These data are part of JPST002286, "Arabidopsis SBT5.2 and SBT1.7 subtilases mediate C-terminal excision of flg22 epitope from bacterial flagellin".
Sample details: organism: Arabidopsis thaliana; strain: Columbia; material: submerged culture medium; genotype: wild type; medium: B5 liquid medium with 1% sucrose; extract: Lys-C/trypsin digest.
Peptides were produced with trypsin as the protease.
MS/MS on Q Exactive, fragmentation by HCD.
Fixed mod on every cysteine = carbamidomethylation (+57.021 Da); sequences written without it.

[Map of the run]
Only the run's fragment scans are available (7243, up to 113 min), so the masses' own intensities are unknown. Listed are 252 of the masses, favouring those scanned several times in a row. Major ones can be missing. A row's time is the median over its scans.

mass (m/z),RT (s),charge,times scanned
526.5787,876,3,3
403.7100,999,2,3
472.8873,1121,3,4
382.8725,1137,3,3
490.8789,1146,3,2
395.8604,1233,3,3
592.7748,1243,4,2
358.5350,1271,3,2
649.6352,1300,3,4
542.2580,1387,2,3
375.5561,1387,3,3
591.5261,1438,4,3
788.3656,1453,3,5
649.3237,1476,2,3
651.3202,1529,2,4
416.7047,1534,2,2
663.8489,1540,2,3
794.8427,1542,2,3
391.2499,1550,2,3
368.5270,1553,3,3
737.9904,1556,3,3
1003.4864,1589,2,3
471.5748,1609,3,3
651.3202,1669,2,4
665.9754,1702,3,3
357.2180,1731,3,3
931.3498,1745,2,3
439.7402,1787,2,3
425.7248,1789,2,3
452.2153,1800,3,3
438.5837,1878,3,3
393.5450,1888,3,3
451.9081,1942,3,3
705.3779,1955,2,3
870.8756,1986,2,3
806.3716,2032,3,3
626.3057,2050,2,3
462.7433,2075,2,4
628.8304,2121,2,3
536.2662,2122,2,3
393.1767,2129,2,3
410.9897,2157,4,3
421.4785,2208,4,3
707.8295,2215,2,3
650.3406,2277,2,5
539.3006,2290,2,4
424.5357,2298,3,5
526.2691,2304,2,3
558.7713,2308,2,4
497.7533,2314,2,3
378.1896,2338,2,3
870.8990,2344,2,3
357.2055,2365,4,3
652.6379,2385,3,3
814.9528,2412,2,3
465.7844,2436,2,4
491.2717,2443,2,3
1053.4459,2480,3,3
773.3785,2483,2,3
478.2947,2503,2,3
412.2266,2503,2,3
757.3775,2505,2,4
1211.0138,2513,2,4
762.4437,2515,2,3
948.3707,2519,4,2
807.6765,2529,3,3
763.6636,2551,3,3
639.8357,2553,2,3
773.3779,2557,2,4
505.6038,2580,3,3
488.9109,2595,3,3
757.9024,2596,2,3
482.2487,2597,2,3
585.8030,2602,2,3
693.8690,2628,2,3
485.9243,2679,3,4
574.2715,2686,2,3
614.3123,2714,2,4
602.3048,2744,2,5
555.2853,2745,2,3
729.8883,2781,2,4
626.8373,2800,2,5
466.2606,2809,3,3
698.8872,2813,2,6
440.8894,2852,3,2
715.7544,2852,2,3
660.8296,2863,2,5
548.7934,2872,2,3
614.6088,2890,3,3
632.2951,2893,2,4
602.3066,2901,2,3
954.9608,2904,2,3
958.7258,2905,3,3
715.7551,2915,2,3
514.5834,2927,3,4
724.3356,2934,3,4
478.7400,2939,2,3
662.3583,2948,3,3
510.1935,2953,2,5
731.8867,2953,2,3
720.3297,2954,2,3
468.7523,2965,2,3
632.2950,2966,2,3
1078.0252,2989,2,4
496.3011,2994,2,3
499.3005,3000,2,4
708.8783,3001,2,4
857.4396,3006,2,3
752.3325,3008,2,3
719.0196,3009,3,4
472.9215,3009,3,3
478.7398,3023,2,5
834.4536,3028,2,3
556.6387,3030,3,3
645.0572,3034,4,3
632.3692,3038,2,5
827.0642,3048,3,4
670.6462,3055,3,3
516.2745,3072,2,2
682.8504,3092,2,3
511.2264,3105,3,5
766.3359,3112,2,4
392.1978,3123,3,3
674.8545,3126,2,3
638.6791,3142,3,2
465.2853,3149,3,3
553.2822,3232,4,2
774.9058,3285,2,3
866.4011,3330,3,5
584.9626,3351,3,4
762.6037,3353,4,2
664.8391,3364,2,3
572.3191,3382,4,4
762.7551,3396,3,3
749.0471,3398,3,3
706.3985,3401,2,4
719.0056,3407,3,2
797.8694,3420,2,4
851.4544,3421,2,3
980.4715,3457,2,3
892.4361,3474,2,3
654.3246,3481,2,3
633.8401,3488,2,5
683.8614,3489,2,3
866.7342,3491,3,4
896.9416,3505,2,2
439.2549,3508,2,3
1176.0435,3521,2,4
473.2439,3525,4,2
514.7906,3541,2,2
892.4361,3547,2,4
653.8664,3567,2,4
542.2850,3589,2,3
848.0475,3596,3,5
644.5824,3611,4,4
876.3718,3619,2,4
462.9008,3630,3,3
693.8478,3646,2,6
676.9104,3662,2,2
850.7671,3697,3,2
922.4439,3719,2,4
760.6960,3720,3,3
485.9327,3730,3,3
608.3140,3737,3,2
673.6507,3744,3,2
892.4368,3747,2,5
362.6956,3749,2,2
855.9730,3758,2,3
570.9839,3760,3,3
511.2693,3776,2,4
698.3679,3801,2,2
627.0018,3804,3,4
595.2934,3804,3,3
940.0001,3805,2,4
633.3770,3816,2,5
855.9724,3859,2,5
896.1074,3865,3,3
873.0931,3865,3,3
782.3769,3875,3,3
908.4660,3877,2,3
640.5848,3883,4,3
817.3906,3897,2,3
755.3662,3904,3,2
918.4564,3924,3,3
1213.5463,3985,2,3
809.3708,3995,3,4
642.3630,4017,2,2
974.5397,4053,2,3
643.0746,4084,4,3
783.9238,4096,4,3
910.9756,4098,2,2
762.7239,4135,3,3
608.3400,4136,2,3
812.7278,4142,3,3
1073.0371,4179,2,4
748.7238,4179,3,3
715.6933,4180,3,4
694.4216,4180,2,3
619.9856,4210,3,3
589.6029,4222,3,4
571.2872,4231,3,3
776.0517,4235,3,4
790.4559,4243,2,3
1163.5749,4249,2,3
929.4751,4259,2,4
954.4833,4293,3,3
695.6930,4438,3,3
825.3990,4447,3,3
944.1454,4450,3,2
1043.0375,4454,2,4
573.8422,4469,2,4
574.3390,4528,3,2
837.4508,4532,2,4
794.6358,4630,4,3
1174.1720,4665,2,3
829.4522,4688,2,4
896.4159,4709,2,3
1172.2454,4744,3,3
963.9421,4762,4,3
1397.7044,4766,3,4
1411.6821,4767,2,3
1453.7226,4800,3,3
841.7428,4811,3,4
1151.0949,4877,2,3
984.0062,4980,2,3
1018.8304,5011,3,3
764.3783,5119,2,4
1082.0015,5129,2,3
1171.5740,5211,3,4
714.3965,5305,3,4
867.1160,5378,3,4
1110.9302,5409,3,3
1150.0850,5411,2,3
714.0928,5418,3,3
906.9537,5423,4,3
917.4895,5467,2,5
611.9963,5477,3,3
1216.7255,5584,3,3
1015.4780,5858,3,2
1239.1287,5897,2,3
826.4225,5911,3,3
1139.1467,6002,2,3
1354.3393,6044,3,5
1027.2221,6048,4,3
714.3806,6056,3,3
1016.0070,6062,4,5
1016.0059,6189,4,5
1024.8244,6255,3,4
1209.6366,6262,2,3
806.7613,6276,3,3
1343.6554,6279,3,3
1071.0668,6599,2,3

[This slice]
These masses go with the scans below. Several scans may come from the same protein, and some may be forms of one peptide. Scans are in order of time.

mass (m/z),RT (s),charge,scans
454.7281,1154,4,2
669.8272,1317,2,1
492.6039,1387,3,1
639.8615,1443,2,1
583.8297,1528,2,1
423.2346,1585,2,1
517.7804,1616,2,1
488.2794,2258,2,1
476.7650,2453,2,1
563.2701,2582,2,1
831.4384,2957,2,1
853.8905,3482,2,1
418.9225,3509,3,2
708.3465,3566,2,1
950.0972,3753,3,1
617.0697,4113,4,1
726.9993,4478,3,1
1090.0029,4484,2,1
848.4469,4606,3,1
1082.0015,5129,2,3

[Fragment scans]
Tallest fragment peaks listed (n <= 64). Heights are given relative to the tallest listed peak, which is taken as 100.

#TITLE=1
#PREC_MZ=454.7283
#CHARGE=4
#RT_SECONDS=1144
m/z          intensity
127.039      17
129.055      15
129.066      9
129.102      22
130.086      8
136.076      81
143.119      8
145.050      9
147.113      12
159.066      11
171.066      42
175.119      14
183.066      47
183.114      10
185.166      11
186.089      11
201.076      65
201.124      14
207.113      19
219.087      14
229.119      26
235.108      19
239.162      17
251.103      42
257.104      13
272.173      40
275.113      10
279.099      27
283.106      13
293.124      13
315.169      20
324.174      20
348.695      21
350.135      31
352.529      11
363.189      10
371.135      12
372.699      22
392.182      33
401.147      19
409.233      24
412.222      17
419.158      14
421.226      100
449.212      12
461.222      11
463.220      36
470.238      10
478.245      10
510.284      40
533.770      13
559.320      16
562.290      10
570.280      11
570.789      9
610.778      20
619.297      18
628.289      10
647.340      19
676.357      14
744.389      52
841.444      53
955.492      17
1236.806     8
Peak labels: {"imm Y": 136.076, "y_1": 175.119, "internal GQ": 186.089, "a_2": 201.124, "b_2": 229.119, "internal DY-28": 251.103, "y_2": 272.173, "internal DY": 279.099, "y_5-18^2+": 315.169, "y_5^2+": 324.174, "y_6^2+": 372.699, "b_3": 392.182, "y_3": 409.233, "y_7-18^2+": 412.222, "y_7^2+": 421.226, "b_4": 449.212, "y_8^2+": 478.245, "y_4": 510.284, "y_9-17^2+": 533.770, "b_5": 562.290, "internal PPHTH": 570.280, "y_10^2+": 570.789, "y_11-17^2+": 619.297, "y_5": 647.340, "y_6": 744.389, "y_7": 841.444, "y_8": 955.492}
Rank 1: IDYGINGQNPPHTHPR [moderate, 70%]; alternatively IDYAVNGQNPPHTHPR [very low, 20%]
Another sequence also explains some of the peaks.

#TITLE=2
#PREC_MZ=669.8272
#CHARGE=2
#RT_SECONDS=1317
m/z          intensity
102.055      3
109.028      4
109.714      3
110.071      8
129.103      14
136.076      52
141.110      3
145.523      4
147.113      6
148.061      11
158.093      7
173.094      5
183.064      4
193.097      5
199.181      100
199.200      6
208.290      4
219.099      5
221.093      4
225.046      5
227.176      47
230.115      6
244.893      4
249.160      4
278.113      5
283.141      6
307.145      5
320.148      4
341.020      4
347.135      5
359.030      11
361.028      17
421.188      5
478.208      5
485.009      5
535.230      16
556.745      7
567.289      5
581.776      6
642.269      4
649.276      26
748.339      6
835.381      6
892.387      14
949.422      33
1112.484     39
Peak labels: {"y_1-18": 129.103, "imm Y": 136.076, "y_1": 147.113, "internal YG-28": 193.097, "a_2": 199.181, "internal YG": 221.093, "b_2": 227.176, "internal YGG": 278.113, "y_2": 307.145, "y_3": 421.188, "y_4": 478.208, "y_5": 535.230, "y_11^2+": 556.745, "y_6": 649.276, "y_7": 748.339, "y_8": 835.381, "y_9": 892.387, "y_10": 949.422, "y_11": 1112.484}
Rank 1: IIYGGSVNGGNCK [very high, 99%]
Protein: Triosephosphate isomerase, cytosolic (CTIMC, P48491, Arabidopsis thaliana)

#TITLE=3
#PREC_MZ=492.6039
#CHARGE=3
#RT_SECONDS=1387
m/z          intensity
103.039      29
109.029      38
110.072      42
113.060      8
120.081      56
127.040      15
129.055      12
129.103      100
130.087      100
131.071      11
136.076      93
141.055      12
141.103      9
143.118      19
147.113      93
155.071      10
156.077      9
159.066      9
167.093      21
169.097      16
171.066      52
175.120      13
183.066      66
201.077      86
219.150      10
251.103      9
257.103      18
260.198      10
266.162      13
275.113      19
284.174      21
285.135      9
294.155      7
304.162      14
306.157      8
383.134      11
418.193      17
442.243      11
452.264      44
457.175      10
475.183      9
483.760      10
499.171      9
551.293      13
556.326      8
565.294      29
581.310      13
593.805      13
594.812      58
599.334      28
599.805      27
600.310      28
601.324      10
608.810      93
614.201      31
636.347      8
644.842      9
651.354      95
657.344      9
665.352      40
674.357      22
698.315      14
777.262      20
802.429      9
Peak labels: {"y_1-18": 129.103, "y_1-17": 130.087, "imm Y": 136.076, "a_2": 143.118, "y_1": 147.113, "y_2": 260.198, "b_4": 442.243, "b_9^2+": 483.760, "b_10^2+": 565.294, "b_11-18^2+": 599.805, "b_11-18^2+ isotope": 600.310, "b_11^2+": 608.810, "y_11-17^2+": 644.842, "b_12^2+": 665.352}
Rank 1: GLRDRPPSSYSLK [high, 90%]
Protein: MATH domain-containing protein (At3g20370, A0A384KW99, Arabidopsis thaliana)

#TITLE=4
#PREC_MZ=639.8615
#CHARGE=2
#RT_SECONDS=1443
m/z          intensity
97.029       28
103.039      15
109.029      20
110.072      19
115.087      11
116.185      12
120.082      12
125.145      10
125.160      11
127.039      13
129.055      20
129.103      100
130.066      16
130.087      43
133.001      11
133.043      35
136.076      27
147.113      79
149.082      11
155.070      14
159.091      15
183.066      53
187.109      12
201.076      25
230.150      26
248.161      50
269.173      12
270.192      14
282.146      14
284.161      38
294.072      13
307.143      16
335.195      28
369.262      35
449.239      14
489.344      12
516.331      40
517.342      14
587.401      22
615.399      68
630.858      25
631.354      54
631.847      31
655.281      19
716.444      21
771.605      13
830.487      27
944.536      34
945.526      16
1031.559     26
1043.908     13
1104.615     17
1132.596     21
Peak labels: {"imm F": 120.082, "y_1-18": 129.103, "y_1-17": 130.087, "y_1": 147.113, "y_2-18": 230.150, "y_2": 248.161, "b_2": 270.192, "y_5^2+": 282.146, "y_3": 335.195, "b_3": 369.262, "y_4": 449.239, "b_4": 516.331, "a_5": 587.401, "b_5": 615.399, "precursor-18^2+": 630.858, "precursor-17^2+": 631.354, "b_6": 716.444, "b_7": 830.487, "b_8": 944.536, "b_9": 1031.559, "y_10-18": 1104.615, "b_10": 1132.596}
Rank 1: RLVFVTNNSTK [very high, 99%]
Protein: Phosphoglycolate phosphatase 1B, chloroplastic (PGLP1B, P0DKC4, Arabidopsis thaliana) (or a close relative)

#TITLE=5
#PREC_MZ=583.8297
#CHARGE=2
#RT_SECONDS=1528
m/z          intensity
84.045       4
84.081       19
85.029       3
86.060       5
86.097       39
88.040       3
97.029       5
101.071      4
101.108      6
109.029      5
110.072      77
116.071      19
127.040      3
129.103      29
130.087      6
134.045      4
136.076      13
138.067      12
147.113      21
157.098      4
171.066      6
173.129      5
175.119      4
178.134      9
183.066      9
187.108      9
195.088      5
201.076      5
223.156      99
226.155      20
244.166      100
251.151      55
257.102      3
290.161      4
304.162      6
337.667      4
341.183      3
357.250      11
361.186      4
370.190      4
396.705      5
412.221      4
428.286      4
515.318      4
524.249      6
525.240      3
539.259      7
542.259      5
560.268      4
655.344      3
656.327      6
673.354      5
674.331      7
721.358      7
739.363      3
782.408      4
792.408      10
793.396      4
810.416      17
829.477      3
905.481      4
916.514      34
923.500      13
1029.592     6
Peak labels: {"imm K-17": 84.081, "imm L/I": 86.097, "imm K": 101.108, "imm H": 110.072, "y_1-18": 129.103, "y_1-17": 130.087, "y_1": 147.113, "a_2": 223.156, "y_2-18": 226.155, "y_2": 244.166, "b_2": 251.151, "y_3": 357.250, "b_7-18^2+": 361.186, "b_7^2+": 370.190, "b_8-18^2+": 396.705, "y_4": 428.286, "y_5": 515.318, "b_5": 539.259, "b_7-18": 721.358, "b_7": 739.363, "b_8-18": 792.408, "b_8-17": 793.396, "b_8": 810.416, "y_8": 829.477, "b_9-18": 905.481, "y_9": 916.514, "b_9": 923.500, "y_10": 1029.592}
Rank 1: HISNSLSALPK [very high, 99%]
Protein: Probable pectinesterase/pectinesterase inhibitor 12 (PME12, O48711, Arabidopsis thaliana)

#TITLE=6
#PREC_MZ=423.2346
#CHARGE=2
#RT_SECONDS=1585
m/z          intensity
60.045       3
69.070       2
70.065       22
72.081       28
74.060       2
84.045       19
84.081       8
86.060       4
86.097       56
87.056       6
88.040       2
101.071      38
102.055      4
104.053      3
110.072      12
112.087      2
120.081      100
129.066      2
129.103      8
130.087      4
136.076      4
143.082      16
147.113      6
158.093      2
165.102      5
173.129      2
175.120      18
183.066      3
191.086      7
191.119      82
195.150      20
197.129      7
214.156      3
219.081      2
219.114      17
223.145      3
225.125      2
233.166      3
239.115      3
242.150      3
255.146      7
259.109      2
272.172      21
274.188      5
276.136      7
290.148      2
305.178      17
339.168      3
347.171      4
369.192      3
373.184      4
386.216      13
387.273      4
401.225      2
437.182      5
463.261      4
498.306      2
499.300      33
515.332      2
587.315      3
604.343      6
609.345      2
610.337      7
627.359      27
Peak labels: {"imm P": 70.065, "imm Q-17": 84.045, "imm L/I": 86.097, "imm N": 87.056, "imm Q": 101.071, "imm R-17": 112.087, "imm F": 120.081, "y_1-17": 158.093, "y_1": 175.120, "a_2": 191.119, "internal QL-28": 214.156, "b_2": 219.114, "internal QL": 242.150, "y_2-17": 255.146, "y_2": 272.172, "internal FQ": 276.136, "b_3": 347.171, "y_3-17": 369.192, "y_3": 386.216, "y_4": 499.300, "y_5-17": 610.337, "y_5": 627.359}
Rank 1: AFQLNPR [very high, 98%]
Protein: Germin-like protein subfamily 1 member 11 (At5g38940, Q9FMA8, Arabidopsis thaliana)

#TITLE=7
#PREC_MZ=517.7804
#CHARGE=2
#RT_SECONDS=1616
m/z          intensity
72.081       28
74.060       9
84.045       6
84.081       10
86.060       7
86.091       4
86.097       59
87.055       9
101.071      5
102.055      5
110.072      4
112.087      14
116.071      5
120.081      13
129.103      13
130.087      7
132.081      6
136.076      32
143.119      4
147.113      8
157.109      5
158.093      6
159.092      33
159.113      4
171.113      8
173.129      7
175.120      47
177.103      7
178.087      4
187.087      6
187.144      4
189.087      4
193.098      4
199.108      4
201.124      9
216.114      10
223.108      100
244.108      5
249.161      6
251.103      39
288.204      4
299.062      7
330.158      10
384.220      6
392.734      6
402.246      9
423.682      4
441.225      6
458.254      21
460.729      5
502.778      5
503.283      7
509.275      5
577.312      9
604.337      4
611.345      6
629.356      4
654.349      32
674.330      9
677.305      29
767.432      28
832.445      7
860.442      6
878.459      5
Peak labels: {"imm L/I": 86.097, "imm R-17": 112.087, "imm Y": 136.076, "internal LG-28": 143.119, "y_1-18": 157.109, "y_1-17": 158.093, "imm W": 159.092, "internal LG": 171.113, "y_1": 175.120, "a_2": 223.108, "b_2": 251.103, "y_6-17^2+": 384.220, "y_6^2+": 392.734, "y_3-17": 441.225, "y_3": 458.254, "b_5": 577.312, "y_5-17": 654.349, "y_6-17": 767.432, "a_7": 832.445, "b_7": 860.442}
Rank 1: SYLGRPWR [high, 90%]
Protein: Probable pectinesterase/pectinesterase inhibitor 12 (PME12, O48711, Arabidopsis thaliana) (or a close relative)

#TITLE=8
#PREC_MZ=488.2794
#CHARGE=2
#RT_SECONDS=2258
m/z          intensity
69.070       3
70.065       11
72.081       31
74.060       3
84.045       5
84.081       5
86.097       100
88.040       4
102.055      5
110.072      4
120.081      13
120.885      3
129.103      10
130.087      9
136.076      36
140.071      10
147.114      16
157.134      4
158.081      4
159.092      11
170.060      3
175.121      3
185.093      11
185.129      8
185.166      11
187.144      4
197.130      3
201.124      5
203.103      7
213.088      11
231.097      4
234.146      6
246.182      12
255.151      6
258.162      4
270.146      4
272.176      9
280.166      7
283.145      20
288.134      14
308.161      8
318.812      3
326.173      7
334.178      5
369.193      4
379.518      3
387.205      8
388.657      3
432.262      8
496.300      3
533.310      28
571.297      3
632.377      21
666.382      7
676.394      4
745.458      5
Peak labels: {"imm V": 72.081, "imm T": 74.060, "imm E-18": 84.045, "imm K-17": 84.081, "imm L/I": 86.097, "a_1": 102.055, "y_1-18": 129.103, "y_1-17": 130.087, "y_1": 147.114, "imm W": 159.092, "internal VT": 201.124, "a_2": 203.103, "b_2-18": 213.088, "b_2": 231.097, "y_2": 246.182, "internal TW": 288.134, "b_3-18": 326.173, "internal VTW-18": 369.193, "internal VTW": 387.205, "y_3": 432.262, "y_4": 533.310, "y_5": 632.377, "y_6": 745.458}
Rank 1: ETIVTWVK [very high, 99%]
Protein: Protein disulfide isomerase-like 1-4 (PDIL1-4, Q9FF55, Arabidopsis thaliana)

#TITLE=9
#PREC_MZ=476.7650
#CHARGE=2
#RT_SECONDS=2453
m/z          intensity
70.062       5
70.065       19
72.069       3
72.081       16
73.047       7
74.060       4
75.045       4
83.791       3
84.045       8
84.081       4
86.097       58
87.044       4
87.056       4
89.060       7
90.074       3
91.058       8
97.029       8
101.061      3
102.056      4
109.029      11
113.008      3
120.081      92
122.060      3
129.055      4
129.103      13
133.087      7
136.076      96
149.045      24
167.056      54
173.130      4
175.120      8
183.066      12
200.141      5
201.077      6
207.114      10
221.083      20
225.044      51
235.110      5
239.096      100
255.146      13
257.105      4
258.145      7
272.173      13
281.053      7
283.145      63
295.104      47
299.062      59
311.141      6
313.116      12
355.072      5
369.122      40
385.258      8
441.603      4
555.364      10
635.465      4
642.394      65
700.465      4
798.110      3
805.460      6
Peak labels: {"imm P": 70.065, "imm L/I": 86.097, "imm F": 120.081, "imm Y": 136.076, "y_1": 175.120, "y_2-17": 255.146, "internal SGL": 258.145, "y_2": 272.173, "a_2": 283.145, "b_2": 311.141, "y_3": 385.258, "y_5": 555.364, "y_6": 642.394, "y_7": 805.460}
Rank 1: FYSGLLPR [very high, 99%]
Protein: glucan endo-1,3-beta-D-glucosidase (AT9943_LOCUS10046, A0A7G2EIU4, Arabidopsis thaliana)

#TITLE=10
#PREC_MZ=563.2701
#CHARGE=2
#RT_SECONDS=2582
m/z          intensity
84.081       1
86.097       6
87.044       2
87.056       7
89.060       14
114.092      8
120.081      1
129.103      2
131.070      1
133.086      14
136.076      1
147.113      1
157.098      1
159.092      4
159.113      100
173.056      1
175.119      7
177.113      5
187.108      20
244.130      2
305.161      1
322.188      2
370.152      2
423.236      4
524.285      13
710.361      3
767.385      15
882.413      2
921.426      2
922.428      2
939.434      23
Peak labels: {"imm F": 120.081, "internal VG-28": 129.103, "internal VG": 157.098, "imm W": 159.092, "a_2": 159.113, "internal GD": 173.056, "y_1": 175.119, "b_2": 187.108, "b_3": 244.130, "y_2-17": 305.161, "y_2": 322.188, "y_3": 423.236, "y_4": 524.285, "y_5": 710.361, "y_6": 767.385, "y_7": 882.413, "y_8-18": 921.426, "y_8": 939.434}
Rank 1: SVGDGWTTFR [very high, 99%]
Protein: Probable pectinesterase/pectinesterase inhibitor 12 (PME12, O48711, Arabidopsis thaliana)

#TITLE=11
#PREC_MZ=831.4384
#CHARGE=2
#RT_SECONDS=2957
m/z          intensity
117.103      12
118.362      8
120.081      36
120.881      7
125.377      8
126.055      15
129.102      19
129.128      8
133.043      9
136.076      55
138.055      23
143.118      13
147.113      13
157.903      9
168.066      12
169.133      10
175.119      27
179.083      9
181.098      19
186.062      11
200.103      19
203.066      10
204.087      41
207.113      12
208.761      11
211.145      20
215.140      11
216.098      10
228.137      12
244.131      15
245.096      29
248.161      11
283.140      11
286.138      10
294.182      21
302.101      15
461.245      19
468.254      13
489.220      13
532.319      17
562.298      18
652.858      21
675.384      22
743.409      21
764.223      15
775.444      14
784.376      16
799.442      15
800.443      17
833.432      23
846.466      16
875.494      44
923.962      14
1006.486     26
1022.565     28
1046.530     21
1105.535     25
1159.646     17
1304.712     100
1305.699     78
Peak labels: {"imm F": 120.081, "y_1": 175.119, "b_2": 211.145, "internal PGQ": 283.140, "b_3-64": 294.182, "y_4": 461.245, "y_5": 562.298, "y_12^2+": 652.858, "y_6": 675.384, "precursor-64^2+": 799.442, "y_8": 875.494, "y_9": 1022.565, "y_12": 1304.712}
Rank 1: LPM[Oxidation]PGQFTVITAQSR [very high, 99%]
Protein: Probable pectinesterase/pectinesterase inhibitor 12 (PME12, O48711, Arabidopsis thaliana)

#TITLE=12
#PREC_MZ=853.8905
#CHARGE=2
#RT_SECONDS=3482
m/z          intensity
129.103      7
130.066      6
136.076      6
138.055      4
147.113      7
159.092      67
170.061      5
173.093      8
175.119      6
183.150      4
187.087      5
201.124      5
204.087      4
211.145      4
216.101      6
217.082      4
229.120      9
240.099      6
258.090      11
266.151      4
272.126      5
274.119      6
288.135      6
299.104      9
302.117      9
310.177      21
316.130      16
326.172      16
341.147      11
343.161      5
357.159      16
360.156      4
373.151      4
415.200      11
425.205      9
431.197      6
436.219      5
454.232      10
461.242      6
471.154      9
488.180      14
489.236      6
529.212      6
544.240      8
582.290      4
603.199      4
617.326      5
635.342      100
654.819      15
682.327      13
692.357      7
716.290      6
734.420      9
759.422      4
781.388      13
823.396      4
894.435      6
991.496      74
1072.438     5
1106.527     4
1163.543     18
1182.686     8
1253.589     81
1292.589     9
Peak labels: {"y_1-18": 129.103, "imm Y": 136.076, "y_1": 147.113, "imm W": 159.092, "internal PL-28": 183.150, "a_2": 201.124, "internal PL": 211.145, "b_2": 229.120, "internal PC": 258.090, "internal DW-28": 274.119, "internal WE-28": 288.135, "internal DW": 302.117, "y_2": 310.177, "internal WE": 316.130, "internal PLD": 326.172, "internal PCV": 357.159, "internal WEG": 373.151, "b_3": 415.200, "y_3": 425.205, "internal DWEG": 488.180, "internal PLDY": 489.236, "b_4": 544.240, "y_5-18": 617.326, "y_5": 635.342, "internal PCVPLD": 682.327, "b_6": 716.290, "y_7": 894.435, "y_8": 991.496, "b_9": 1072.438, "y_9": 1106.527, "y_10": 1163.543, "y_11": 1292.589}
Rank 1: IDWEGDPCVPLDYK [very high, 99%]
Protein: LRR receptor-like serine/threonine-protein kinase IOS1 (IOS1, Q9C8I6, Arabidopsis thaliana)

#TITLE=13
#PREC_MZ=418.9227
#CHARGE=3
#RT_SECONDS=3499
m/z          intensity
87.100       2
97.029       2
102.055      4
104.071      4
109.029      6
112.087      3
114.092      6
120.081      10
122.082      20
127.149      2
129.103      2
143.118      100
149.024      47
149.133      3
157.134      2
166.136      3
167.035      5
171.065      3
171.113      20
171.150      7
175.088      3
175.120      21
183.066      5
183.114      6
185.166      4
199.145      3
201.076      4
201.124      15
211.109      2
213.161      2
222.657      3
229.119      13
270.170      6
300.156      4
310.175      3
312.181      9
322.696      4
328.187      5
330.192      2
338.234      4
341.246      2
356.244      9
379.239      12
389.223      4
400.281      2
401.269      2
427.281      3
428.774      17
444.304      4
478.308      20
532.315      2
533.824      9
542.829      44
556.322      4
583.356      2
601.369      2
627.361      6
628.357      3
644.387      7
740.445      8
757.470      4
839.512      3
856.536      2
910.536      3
Peak labels: {"imm E": 102.055, "imm R-17": 112.087, "a_2": 143.118, "b_2": 171.113, "internal VV-28": 171.150, "y_1": 175.120, "internal VL-28": 185.166, "internal VV": 199.145, "internal EV-28": 201.124, "internal EV-18": 211.109, "internal VL": 213.161, "y_3^2+": 222.657, "internal EV": 229.119, "b_3": 300.156, "internal EVV-18": 310.175, "y_5^2+": 322.696, "internal EVV": 328.187, "y_6^2+": 379.239, "y_3-17": 427.281, "y_7^2+": 428.774, "y_3": 444.304, "y_8^2+": 478.308, "b_10-17^2+": 532.315, "y_9-18^2+": 533.824, "y_9^2+": 542.829, "y_4-17": 556.322, "y_5-17": 627.361, "y_5": 644.387, "y_6-17": 740.445, "y_6": 757.470, "y_7-17": 839.512, "y_7": 856.536}
Rank 1: GIEVVLAELRR [very high, 99%]
Protein: Large ribosomal subunit protein bL28 (rpmB, Q88BC8, Pseudomonas syringae)

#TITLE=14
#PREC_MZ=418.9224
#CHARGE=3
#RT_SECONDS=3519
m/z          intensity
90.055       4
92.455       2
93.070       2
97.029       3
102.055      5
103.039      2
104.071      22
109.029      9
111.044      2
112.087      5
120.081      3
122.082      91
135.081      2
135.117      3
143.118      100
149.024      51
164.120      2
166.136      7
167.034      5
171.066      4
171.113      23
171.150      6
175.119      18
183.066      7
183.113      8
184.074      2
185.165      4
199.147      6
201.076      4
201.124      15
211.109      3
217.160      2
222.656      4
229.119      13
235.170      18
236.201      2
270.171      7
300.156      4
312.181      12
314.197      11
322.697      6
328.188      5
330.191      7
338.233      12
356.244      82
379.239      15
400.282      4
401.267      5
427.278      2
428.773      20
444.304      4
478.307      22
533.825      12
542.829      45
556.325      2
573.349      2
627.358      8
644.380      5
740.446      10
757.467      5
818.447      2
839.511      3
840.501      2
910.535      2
The same precursor as scan 13 and at about the same time. The peaks in common include that scan's y_3^2+, y_5, y_5^2+, y_6, y_6^2+, y_7^2+, y_8^2+ and y_9^2+.
Peak labels: {"imm E": 102.055, "imm R-17": 112.087, "a_2": 143.118, "b_2": 171.113, "internal VV-28": 171.150, "y_1": 175.119, "internal VV": 199.147, "internal EV-28": 201.124, "internal EV-18": 211.109, "y_3^2+": 222.656, "internal EV": 229.119, "b_3": 300.156, "y_2-17": 314.197, "y_5^2+": 322.697, "internal EVV": 328.188, "y_6^2+": 379.239, "y_3-17": 427.278, "y_7^2+": 428.773, "y_3": 444.304, "y_8^2+": 478.307, "y_9-18^2+": 533.825, "y_9^2+": 542.829, "y_4-17": 556.325, "y_4": 573.349, "y_5-17": 627.358, "y_5": 644.380, "y_6-17": 740.446, "y_6": 757.467, "y_7-17": 839.511}
Rank 1: GIEVVLAELRR [very high, 99%]
Protein: Large ribosomal subunit protein bL28 (rpmB, Q88BC8, Pseudomonas syringae)

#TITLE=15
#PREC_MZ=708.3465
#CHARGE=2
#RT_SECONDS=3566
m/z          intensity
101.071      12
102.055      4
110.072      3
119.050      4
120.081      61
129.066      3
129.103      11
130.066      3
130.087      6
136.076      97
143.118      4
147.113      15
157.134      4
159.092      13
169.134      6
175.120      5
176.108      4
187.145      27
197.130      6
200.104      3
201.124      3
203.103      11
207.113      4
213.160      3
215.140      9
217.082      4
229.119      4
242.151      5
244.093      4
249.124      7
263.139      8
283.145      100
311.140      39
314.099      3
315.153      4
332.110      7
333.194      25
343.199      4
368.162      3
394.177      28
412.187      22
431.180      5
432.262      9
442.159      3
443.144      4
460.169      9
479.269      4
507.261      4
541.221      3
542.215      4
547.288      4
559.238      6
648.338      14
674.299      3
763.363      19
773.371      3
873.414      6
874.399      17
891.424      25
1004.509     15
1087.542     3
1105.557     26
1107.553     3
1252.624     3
Peak labels: {"imm Q": 101.071, "imm F": 120.081, "y_1-18": 129.103, "y_1-17": 130.087, "imm Y": 136.076, "y_1": 147.113, "imm W": 159.092, "internal TI-28": 187.145, "internal TI-18": 197.130, "internal TI": 215.140, "internal DT": 217.082, "internal IQ": 242.151, "internal QD": 244.093, "internal FT": 249.124, "a_2": 283.145, "b_2": 311.140, "internal DTD-18": 314.099, "internal DTD": 332.110, "y_2": 333.194, "internal TIQ": 343.199, "b_3-18": 394.177, "b_3": 412.187, "internal DTDV": 431.180, "y_3": 432.262, "internal QDTD": 460.169, "b_4-18": 507.261, "y_4": 547.288, "y_5": 648.338, "y_6": 763.363, "y_7-18": 873.414, "y_7-17": 874.399, "y_7": 891.424, "y_8": 1004.509, "y_9-18": 1087.542, "y_9": 1105.557, "y_10": 1252.624}
Rank 1: YFTIQDTDVWK [very high, 99%]
Protein: MATH domain-containing protein (At3g20370, A0A384KW99, Arabidopsis thaliana)

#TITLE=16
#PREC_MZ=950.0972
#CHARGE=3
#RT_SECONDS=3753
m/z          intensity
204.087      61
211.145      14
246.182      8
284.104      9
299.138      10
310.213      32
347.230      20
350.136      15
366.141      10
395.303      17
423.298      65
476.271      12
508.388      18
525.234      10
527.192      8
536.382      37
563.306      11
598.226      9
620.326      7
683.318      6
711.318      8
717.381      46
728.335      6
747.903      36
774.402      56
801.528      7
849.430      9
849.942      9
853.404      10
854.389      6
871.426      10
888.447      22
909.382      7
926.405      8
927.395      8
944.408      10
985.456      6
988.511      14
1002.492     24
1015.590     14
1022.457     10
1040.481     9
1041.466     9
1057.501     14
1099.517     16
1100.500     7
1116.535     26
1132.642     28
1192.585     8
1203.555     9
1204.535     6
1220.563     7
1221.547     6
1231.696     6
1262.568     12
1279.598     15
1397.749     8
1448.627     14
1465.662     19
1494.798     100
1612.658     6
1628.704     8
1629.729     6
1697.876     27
Peak labels: {"y_2": 246.182, "b_2-17": 284.104, "internal GPGS": 299.138, "y_3": 347.230, "internal YGE": 350.136, "y_4": 476.271, "b_5-17": 527.192, "y_5": 563.306, "b_6-17": 598.226, "y_6": 620.326, "b_7-17": 711.318, "y_7": 717.381, "b_7": 728.335, "y_8": 774.402, "y_9-17": 871.426, "y_9": 888.447, "b_9-18": 926.405, "b_9-17": 927.395, "b_9": 944.408, "y_10-17": 985.456, "y_10": 1002.492, "b_10-17": 1040.481, "b_10": 1057.501, "y_11-17": 1099.517, "y_11": 1116.535, "b_11": 1220.563, "y_12-17": 1262.568, "y_12": 1279.598, "y_14-17": 1448.627, "y_14": 1465.662}
Rank 1: WNGGEALDTLYYGEYNNNGPGSETVK [very high, 99%]
Protein: Probable pectinesterase/pectinesterase inhibitor 12 (PME12, O48711, Arabidopsis thaliana)

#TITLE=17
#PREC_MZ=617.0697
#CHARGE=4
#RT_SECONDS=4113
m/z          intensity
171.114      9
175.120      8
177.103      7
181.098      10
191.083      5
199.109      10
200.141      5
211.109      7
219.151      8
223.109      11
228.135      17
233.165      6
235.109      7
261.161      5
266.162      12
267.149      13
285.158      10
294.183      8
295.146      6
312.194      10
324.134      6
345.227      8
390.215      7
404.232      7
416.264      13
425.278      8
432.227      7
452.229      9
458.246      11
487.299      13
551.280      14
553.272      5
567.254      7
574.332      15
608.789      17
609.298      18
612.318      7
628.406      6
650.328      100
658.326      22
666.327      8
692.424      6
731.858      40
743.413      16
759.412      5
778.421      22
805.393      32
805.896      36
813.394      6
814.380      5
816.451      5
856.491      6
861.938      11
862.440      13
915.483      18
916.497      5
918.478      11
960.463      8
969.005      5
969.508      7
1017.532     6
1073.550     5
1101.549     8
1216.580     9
Peak labels: {"internal PT-28": 171.114, "y_1": 175.120, "internal PT-18": 181.098, "internal PT": 199.109, "a_2": 200.141, "b_2-17": 211.109, "b_2": 228.135, "internal LF-28": 233.165, "internal LF": 261.161, "internal HK": 266.162, "b_3-18": 267.149, "b_3": 285.158, "internal PTL-18": 294.183, "internal FF": 295.146, "internal PTL": 312.194, "internal GEH": 324.134, "y_4": 390.215, "a_4": 404.232, "internal PTLL": 425.278, "b_4": 432.227, "internal GEHK": 452.229, "y_8^2+": 458.246, "y_10^2+": 551.280, "y_5": 553.272, "y_11^2+": 608.789, "b_6-18": 612.318, "y_6": 650.328, "y_12^2+": 658.326, "y_13^2+": 731.858, "b_7": 743.413, "y_7": 778.421, "y_14^2+": 805.393, "y_14^2+ isotope": 805.896, "b_8": 856.491, "y_15^2+": 861.938, "y_15^2+ isotope": 862.440, "y_8": 915.483, "y_16^2+": 918.478, "y_17^2+": 969.005, "y_17^2+ isotope": 969.508, "y_18^2+": 1017.532, "y_10": 1101.549, "y_11": 1216.580}
Rank 1: VQGFPTLLFFVDGEHKPYTGGR [very high, 99%]
Protein: Protein disulfide isomerase-like 1-4 (PDIL1-4, Q9FF55, Arabidopsis thaliana)

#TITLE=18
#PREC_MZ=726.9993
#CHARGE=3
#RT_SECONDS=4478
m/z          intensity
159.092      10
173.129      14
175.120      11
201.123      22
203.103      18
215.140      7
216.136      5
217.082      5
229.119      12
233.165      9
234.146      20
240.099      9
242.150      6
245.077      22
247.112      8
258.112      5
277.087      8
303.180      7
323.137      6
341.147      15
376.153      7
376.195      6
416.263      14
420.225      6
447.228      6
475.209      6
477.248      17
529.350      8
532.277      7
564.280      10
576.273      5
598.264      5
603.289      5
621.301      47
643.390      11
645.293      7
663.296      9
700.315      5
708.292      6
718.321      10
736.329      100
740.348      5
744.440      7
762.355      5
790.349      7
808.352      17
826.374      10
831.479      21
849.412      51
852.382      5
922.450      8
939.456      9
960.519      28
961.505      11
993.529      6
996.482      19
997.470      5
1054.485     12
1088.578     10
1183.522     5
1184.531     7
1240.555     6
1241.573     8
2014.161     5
Peak labels: {"imm W": 159.092, "a_2": 173.129, "b_2": 201.123, "y_2-18": 216.136, "internal ES": 217.082, "internal ID": 229.119, "y_2": 234.146, "internal DE": 245.077, "internal VM[Oxidation]": 247.112, "internal M[Oxidation]E": 277.087, "internal VM[Oxidation]E": 376.153, "y_3": 420.225, "b_4": 447.228, "y_4": 477.248, "y_5": 564.280, "b_5": 576.273, "y_6-18": 603.289, "y_6": 621.301, "b_6-18": 645.293, "b_6": 663.296, "y_7-18": 718.321, "y_7": 736.329, "b_7-18": 808.352, "b_7": 826.374, "y_8": 849.412, "b_8": 939.456, "y_9": 996.482, "b_9": 1054.485, "b_10": 1183.522, "b_10 isotope": 1184.531, "y_11": 1240.555}
Rank 1: TVVM[Oxidation]ESYIDEFIDGSGWSK [very high, 99%]
Protein: Probable pectinesterase/pectinesterase inhibitor 12 (PME12, O48711, Arabidopsis thaliana)

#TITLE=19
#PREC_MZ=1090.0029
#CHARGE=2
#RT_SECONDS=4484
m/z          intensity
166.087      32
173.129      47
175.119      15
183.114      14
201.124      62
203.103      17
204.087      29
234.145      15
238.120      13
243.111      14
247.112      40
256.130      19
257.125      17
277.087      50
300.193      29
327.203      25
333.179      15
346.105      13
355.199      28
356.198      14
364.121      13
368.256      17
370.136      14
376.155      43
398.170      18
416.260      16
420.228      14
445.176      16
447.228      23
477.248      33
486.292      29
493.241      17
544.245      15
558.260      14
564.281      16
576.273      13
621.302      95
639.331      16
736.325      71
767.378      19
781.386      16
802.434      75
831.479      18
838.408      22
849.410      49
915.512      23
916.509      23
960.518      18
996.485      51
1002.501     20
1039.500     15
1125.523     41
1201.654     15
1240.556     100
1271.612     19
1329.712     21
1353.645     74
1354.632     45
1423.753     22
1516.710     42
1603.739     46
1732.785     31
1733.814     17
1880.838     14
Same neutral mass as scan 18, in a different charge state and at about the same time. Shared peaks include that scan's y_3, y_4, y_5, y_6, y_7, y_8, y_9 and y_11.
Peak labels: {"a_2": 173.129, "b_2-18": 183.114, "b_2": 201.124, "y_2": 234.145, "internal VM[Oxidation]": 247.112, "internal M[Oxidation]E": 277.087, "b_3": 300.193, "internal M[Oxidation]ES-18": 346.105, "internal M[Oxidation]ES": 364.121, "internal VM[Oxidation]E": 376.155, "y_3": 420.228, "b_4": 447.228, "y_4": 477.248, "b_5-18": 558.260, "y_5": 564.281, "b_5": 576.273, "y_6": 621.302, "y_7": 736.325, "y_8": 849.410, "y_9": 996.485, "y_10": 1125.523, "y_11": 1240.556, "y_12": 1353.645, "y_13": 1516.710, "y_14": 1603.739, "y_15": 1732.785}
Rank 1: TVVM[Oxidation]ESYIDEFIDGSGWSK [very high, 99%]
Protein: Probable pectinesterase/pectinesterase inhibitor 12 (PME12, O48711, Arabidopsis thaliana)

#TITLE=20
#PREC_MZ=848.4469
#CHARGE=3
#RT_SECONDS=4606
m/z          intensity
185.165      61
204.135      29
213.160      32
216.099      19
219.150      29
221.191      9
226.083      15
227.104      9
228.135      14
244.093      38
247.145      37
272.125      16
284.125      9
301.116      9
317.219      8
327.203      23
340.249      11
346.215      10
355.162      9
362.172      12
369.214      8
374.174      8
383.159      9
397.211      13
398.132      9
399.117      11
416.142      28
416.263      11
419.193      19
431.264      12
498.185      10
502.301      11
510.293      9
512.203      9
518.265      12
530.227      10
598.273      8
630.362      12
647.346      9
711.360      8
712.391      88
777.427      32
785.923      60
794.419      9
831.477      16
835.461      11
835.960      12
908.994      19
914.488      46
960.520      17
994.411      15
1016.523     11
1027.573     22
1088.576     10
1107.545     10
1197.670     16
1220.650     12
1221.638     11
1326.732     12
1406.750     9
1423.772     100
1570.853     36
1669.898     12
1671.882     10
Peak labels: {"a_2": 185.165, "y_2": 204.135, "b_2": 213.160, "internal NE-28": 216.099, "internal VF-28": 219.150, "internal NE-18": 226.083, "internal PE": 227.104, "internal LN": 228.135, "internal NE": 244.093, "internal VF": 247.145, "internal GDV": 272.125, "internal PEG": 284.125, "internal NEG": 301.116, "y_3": 317.219, "b_3": 327.203, "internal VFV": 346.215, "internal DVF": 362.172, "internal FPE": 374.174, "internal PEGL": 397.211, "internal NEGD": 416.142, "internal GDVF": 419.193, "y_4": 431.264, "y_5": 502.301, "internal PEGLI": 510.293, "y_6": 630.362, "y_13^2+": 712.391, "y_7": 777.427, "y_14^2+": 785.923, "y_15^2+": 835.461, "y_15^2+ isotope": 835.960, "y_16^2+": 908.994, "y_8": 914.488, "y_9": 1027.573, "y_11": 1197.670, "y_12": 1326.732, "y_13-17": 1406.750, "y_13": 1423.772, "y_14": 1570.853, "y_15": 1669.898}
Rank 1: VLNEGDVFVFPEGLIHFQANIGK [very high, 99%]
Protein: Germin-like protein subfamily 1 member 11 (At5g38940, Q9FMA8, Arabidopsis thaliana) (or a close relative)

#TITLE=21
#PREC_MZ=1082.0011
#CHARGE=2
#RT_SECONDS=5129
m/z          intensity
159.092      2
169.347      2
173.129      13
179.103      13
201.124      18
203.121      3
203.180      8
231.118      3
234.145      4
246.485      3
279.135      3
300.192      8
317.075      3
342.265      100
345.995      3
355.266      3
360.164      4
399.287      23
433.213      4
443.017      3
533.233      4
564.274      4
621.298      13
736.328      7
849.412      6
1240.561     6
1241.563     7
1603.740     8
Compared with scan 18, the neutral mass is about 15.99 Da lighter. Shared peaks include that scan's b_2, y_2, y_5, y_6, y_7, y_8 and y_11.
Peak labels: {"imm W": 159.092, "a_2": 173.129, "b_2": 201.124, "y_2": 234.145, "b_3": 300.192, "y_5": 564.274, "y_6": 621.298, "y_7": 736.328, "y_8": 849.412, "y_11": 1240.561, "y_11 isotope": 1241.563, "y_14": 1603.740}
Rank 1: TVVMESYIDEFIDGSGWSK [very high, 99%]
Protein: Probable pectinesterase/pectinesterase inhibitor 12 (PME12, O48711, Arabidopsis thaliana)

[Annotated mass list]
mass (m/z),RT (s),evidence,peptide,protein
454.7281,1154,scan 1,IDYGINGQNPPHTHPR (uncertain),-
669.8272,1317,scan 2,IIYGGSVNGGNCK,CTIMC
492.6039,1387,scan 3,GLRDRPPSSYSLK,MATH domain-containing protein (A0A384KW99)
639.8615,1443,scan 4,RLVFVTNNSTK,PGLP1B (or a close relative)
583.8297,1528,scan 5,HISNSLSALPK,PME12
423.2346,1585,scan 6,AFQLNPR,At5g38940
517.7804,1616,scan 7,SYLGRPWR,PME12 (or a close relative)
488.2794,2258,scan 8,ETIVTWVK,PDIL1-4
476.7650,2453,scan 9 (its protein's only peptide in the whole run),FYSGLLPR,"glucan endo-1,3-beta-D-glucosidase (A0A7G2EIU4) (rests on one peptide)"
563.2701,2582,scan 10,SVGDGWTTFR,PME12
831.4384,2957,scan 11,LPM[Oxidation]PGQFTVITAQSR,PME12
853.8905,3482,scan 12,IDWEGDPCVPLDYK,IOS1
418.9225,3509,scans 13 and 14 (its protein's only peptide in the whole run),GIEVVLAELRR,rpmB (rests on one peptide)
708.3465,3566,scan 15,YFTIQDTDVWK,MATH domain-containing protein (A0A384KW99)
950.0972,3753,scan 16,WNGGEALDTLYYGEYNNNGPGSETVK,PME12
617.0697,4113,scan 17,VQGFPTLLFFVDGEHKPYTGGR,PDIL1-4
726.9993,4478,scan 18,TVVM[Oxidation]ESYIDEFIDGSGWSK,PME12
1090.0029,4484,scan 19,TVVM[Oxidation]ESYIDEFIDGSGWSK,PME12
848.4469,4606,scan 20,VLNEGDVFVFPEGLIHFQANIGK,At5g38940 (or a close relative)
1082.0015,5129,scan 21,TVVMESYIDEFIDGSGWSK,PME12

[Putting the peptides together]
- Scans 3 and 15: 2 peptides of MATH domain-containing protein (At3g20370, A0A384KW99, Arabidopsis thaliana). These scans cover residues 79-91 and 169-179 of its 379 residues.
- Scans 5, 7, 10, 11, 16, 18, 19 and 21: 6 peptides of Probable pectinesterase/pectinesterase inhibitor 12 (PME12, O48711, Arabidopsis thaliana). These scans cover residues 178-188, 305-314, 405-419, 450-457 and 462-506 of its 547 residues. 1 of the peptides could also come from a close relative.
- Scans 6 and 20: 2 peptides of Germin-like protein subfamily 1 member 11 (At5g38940, Q9FMA8, Arabidopsis thaliana). These scans cover residues 146-168 and 206-212 of its 223 residues. 1 of the peptides could also come from a close relative.
- Scans 8 and 17: 2 peptides of Protein disulfide isomerase-like 1-4 (PDIL1-4, Q9FF55, Arabidopsis thaliana). These scans cover residues 173-194 and 197-204 of its 597 residues.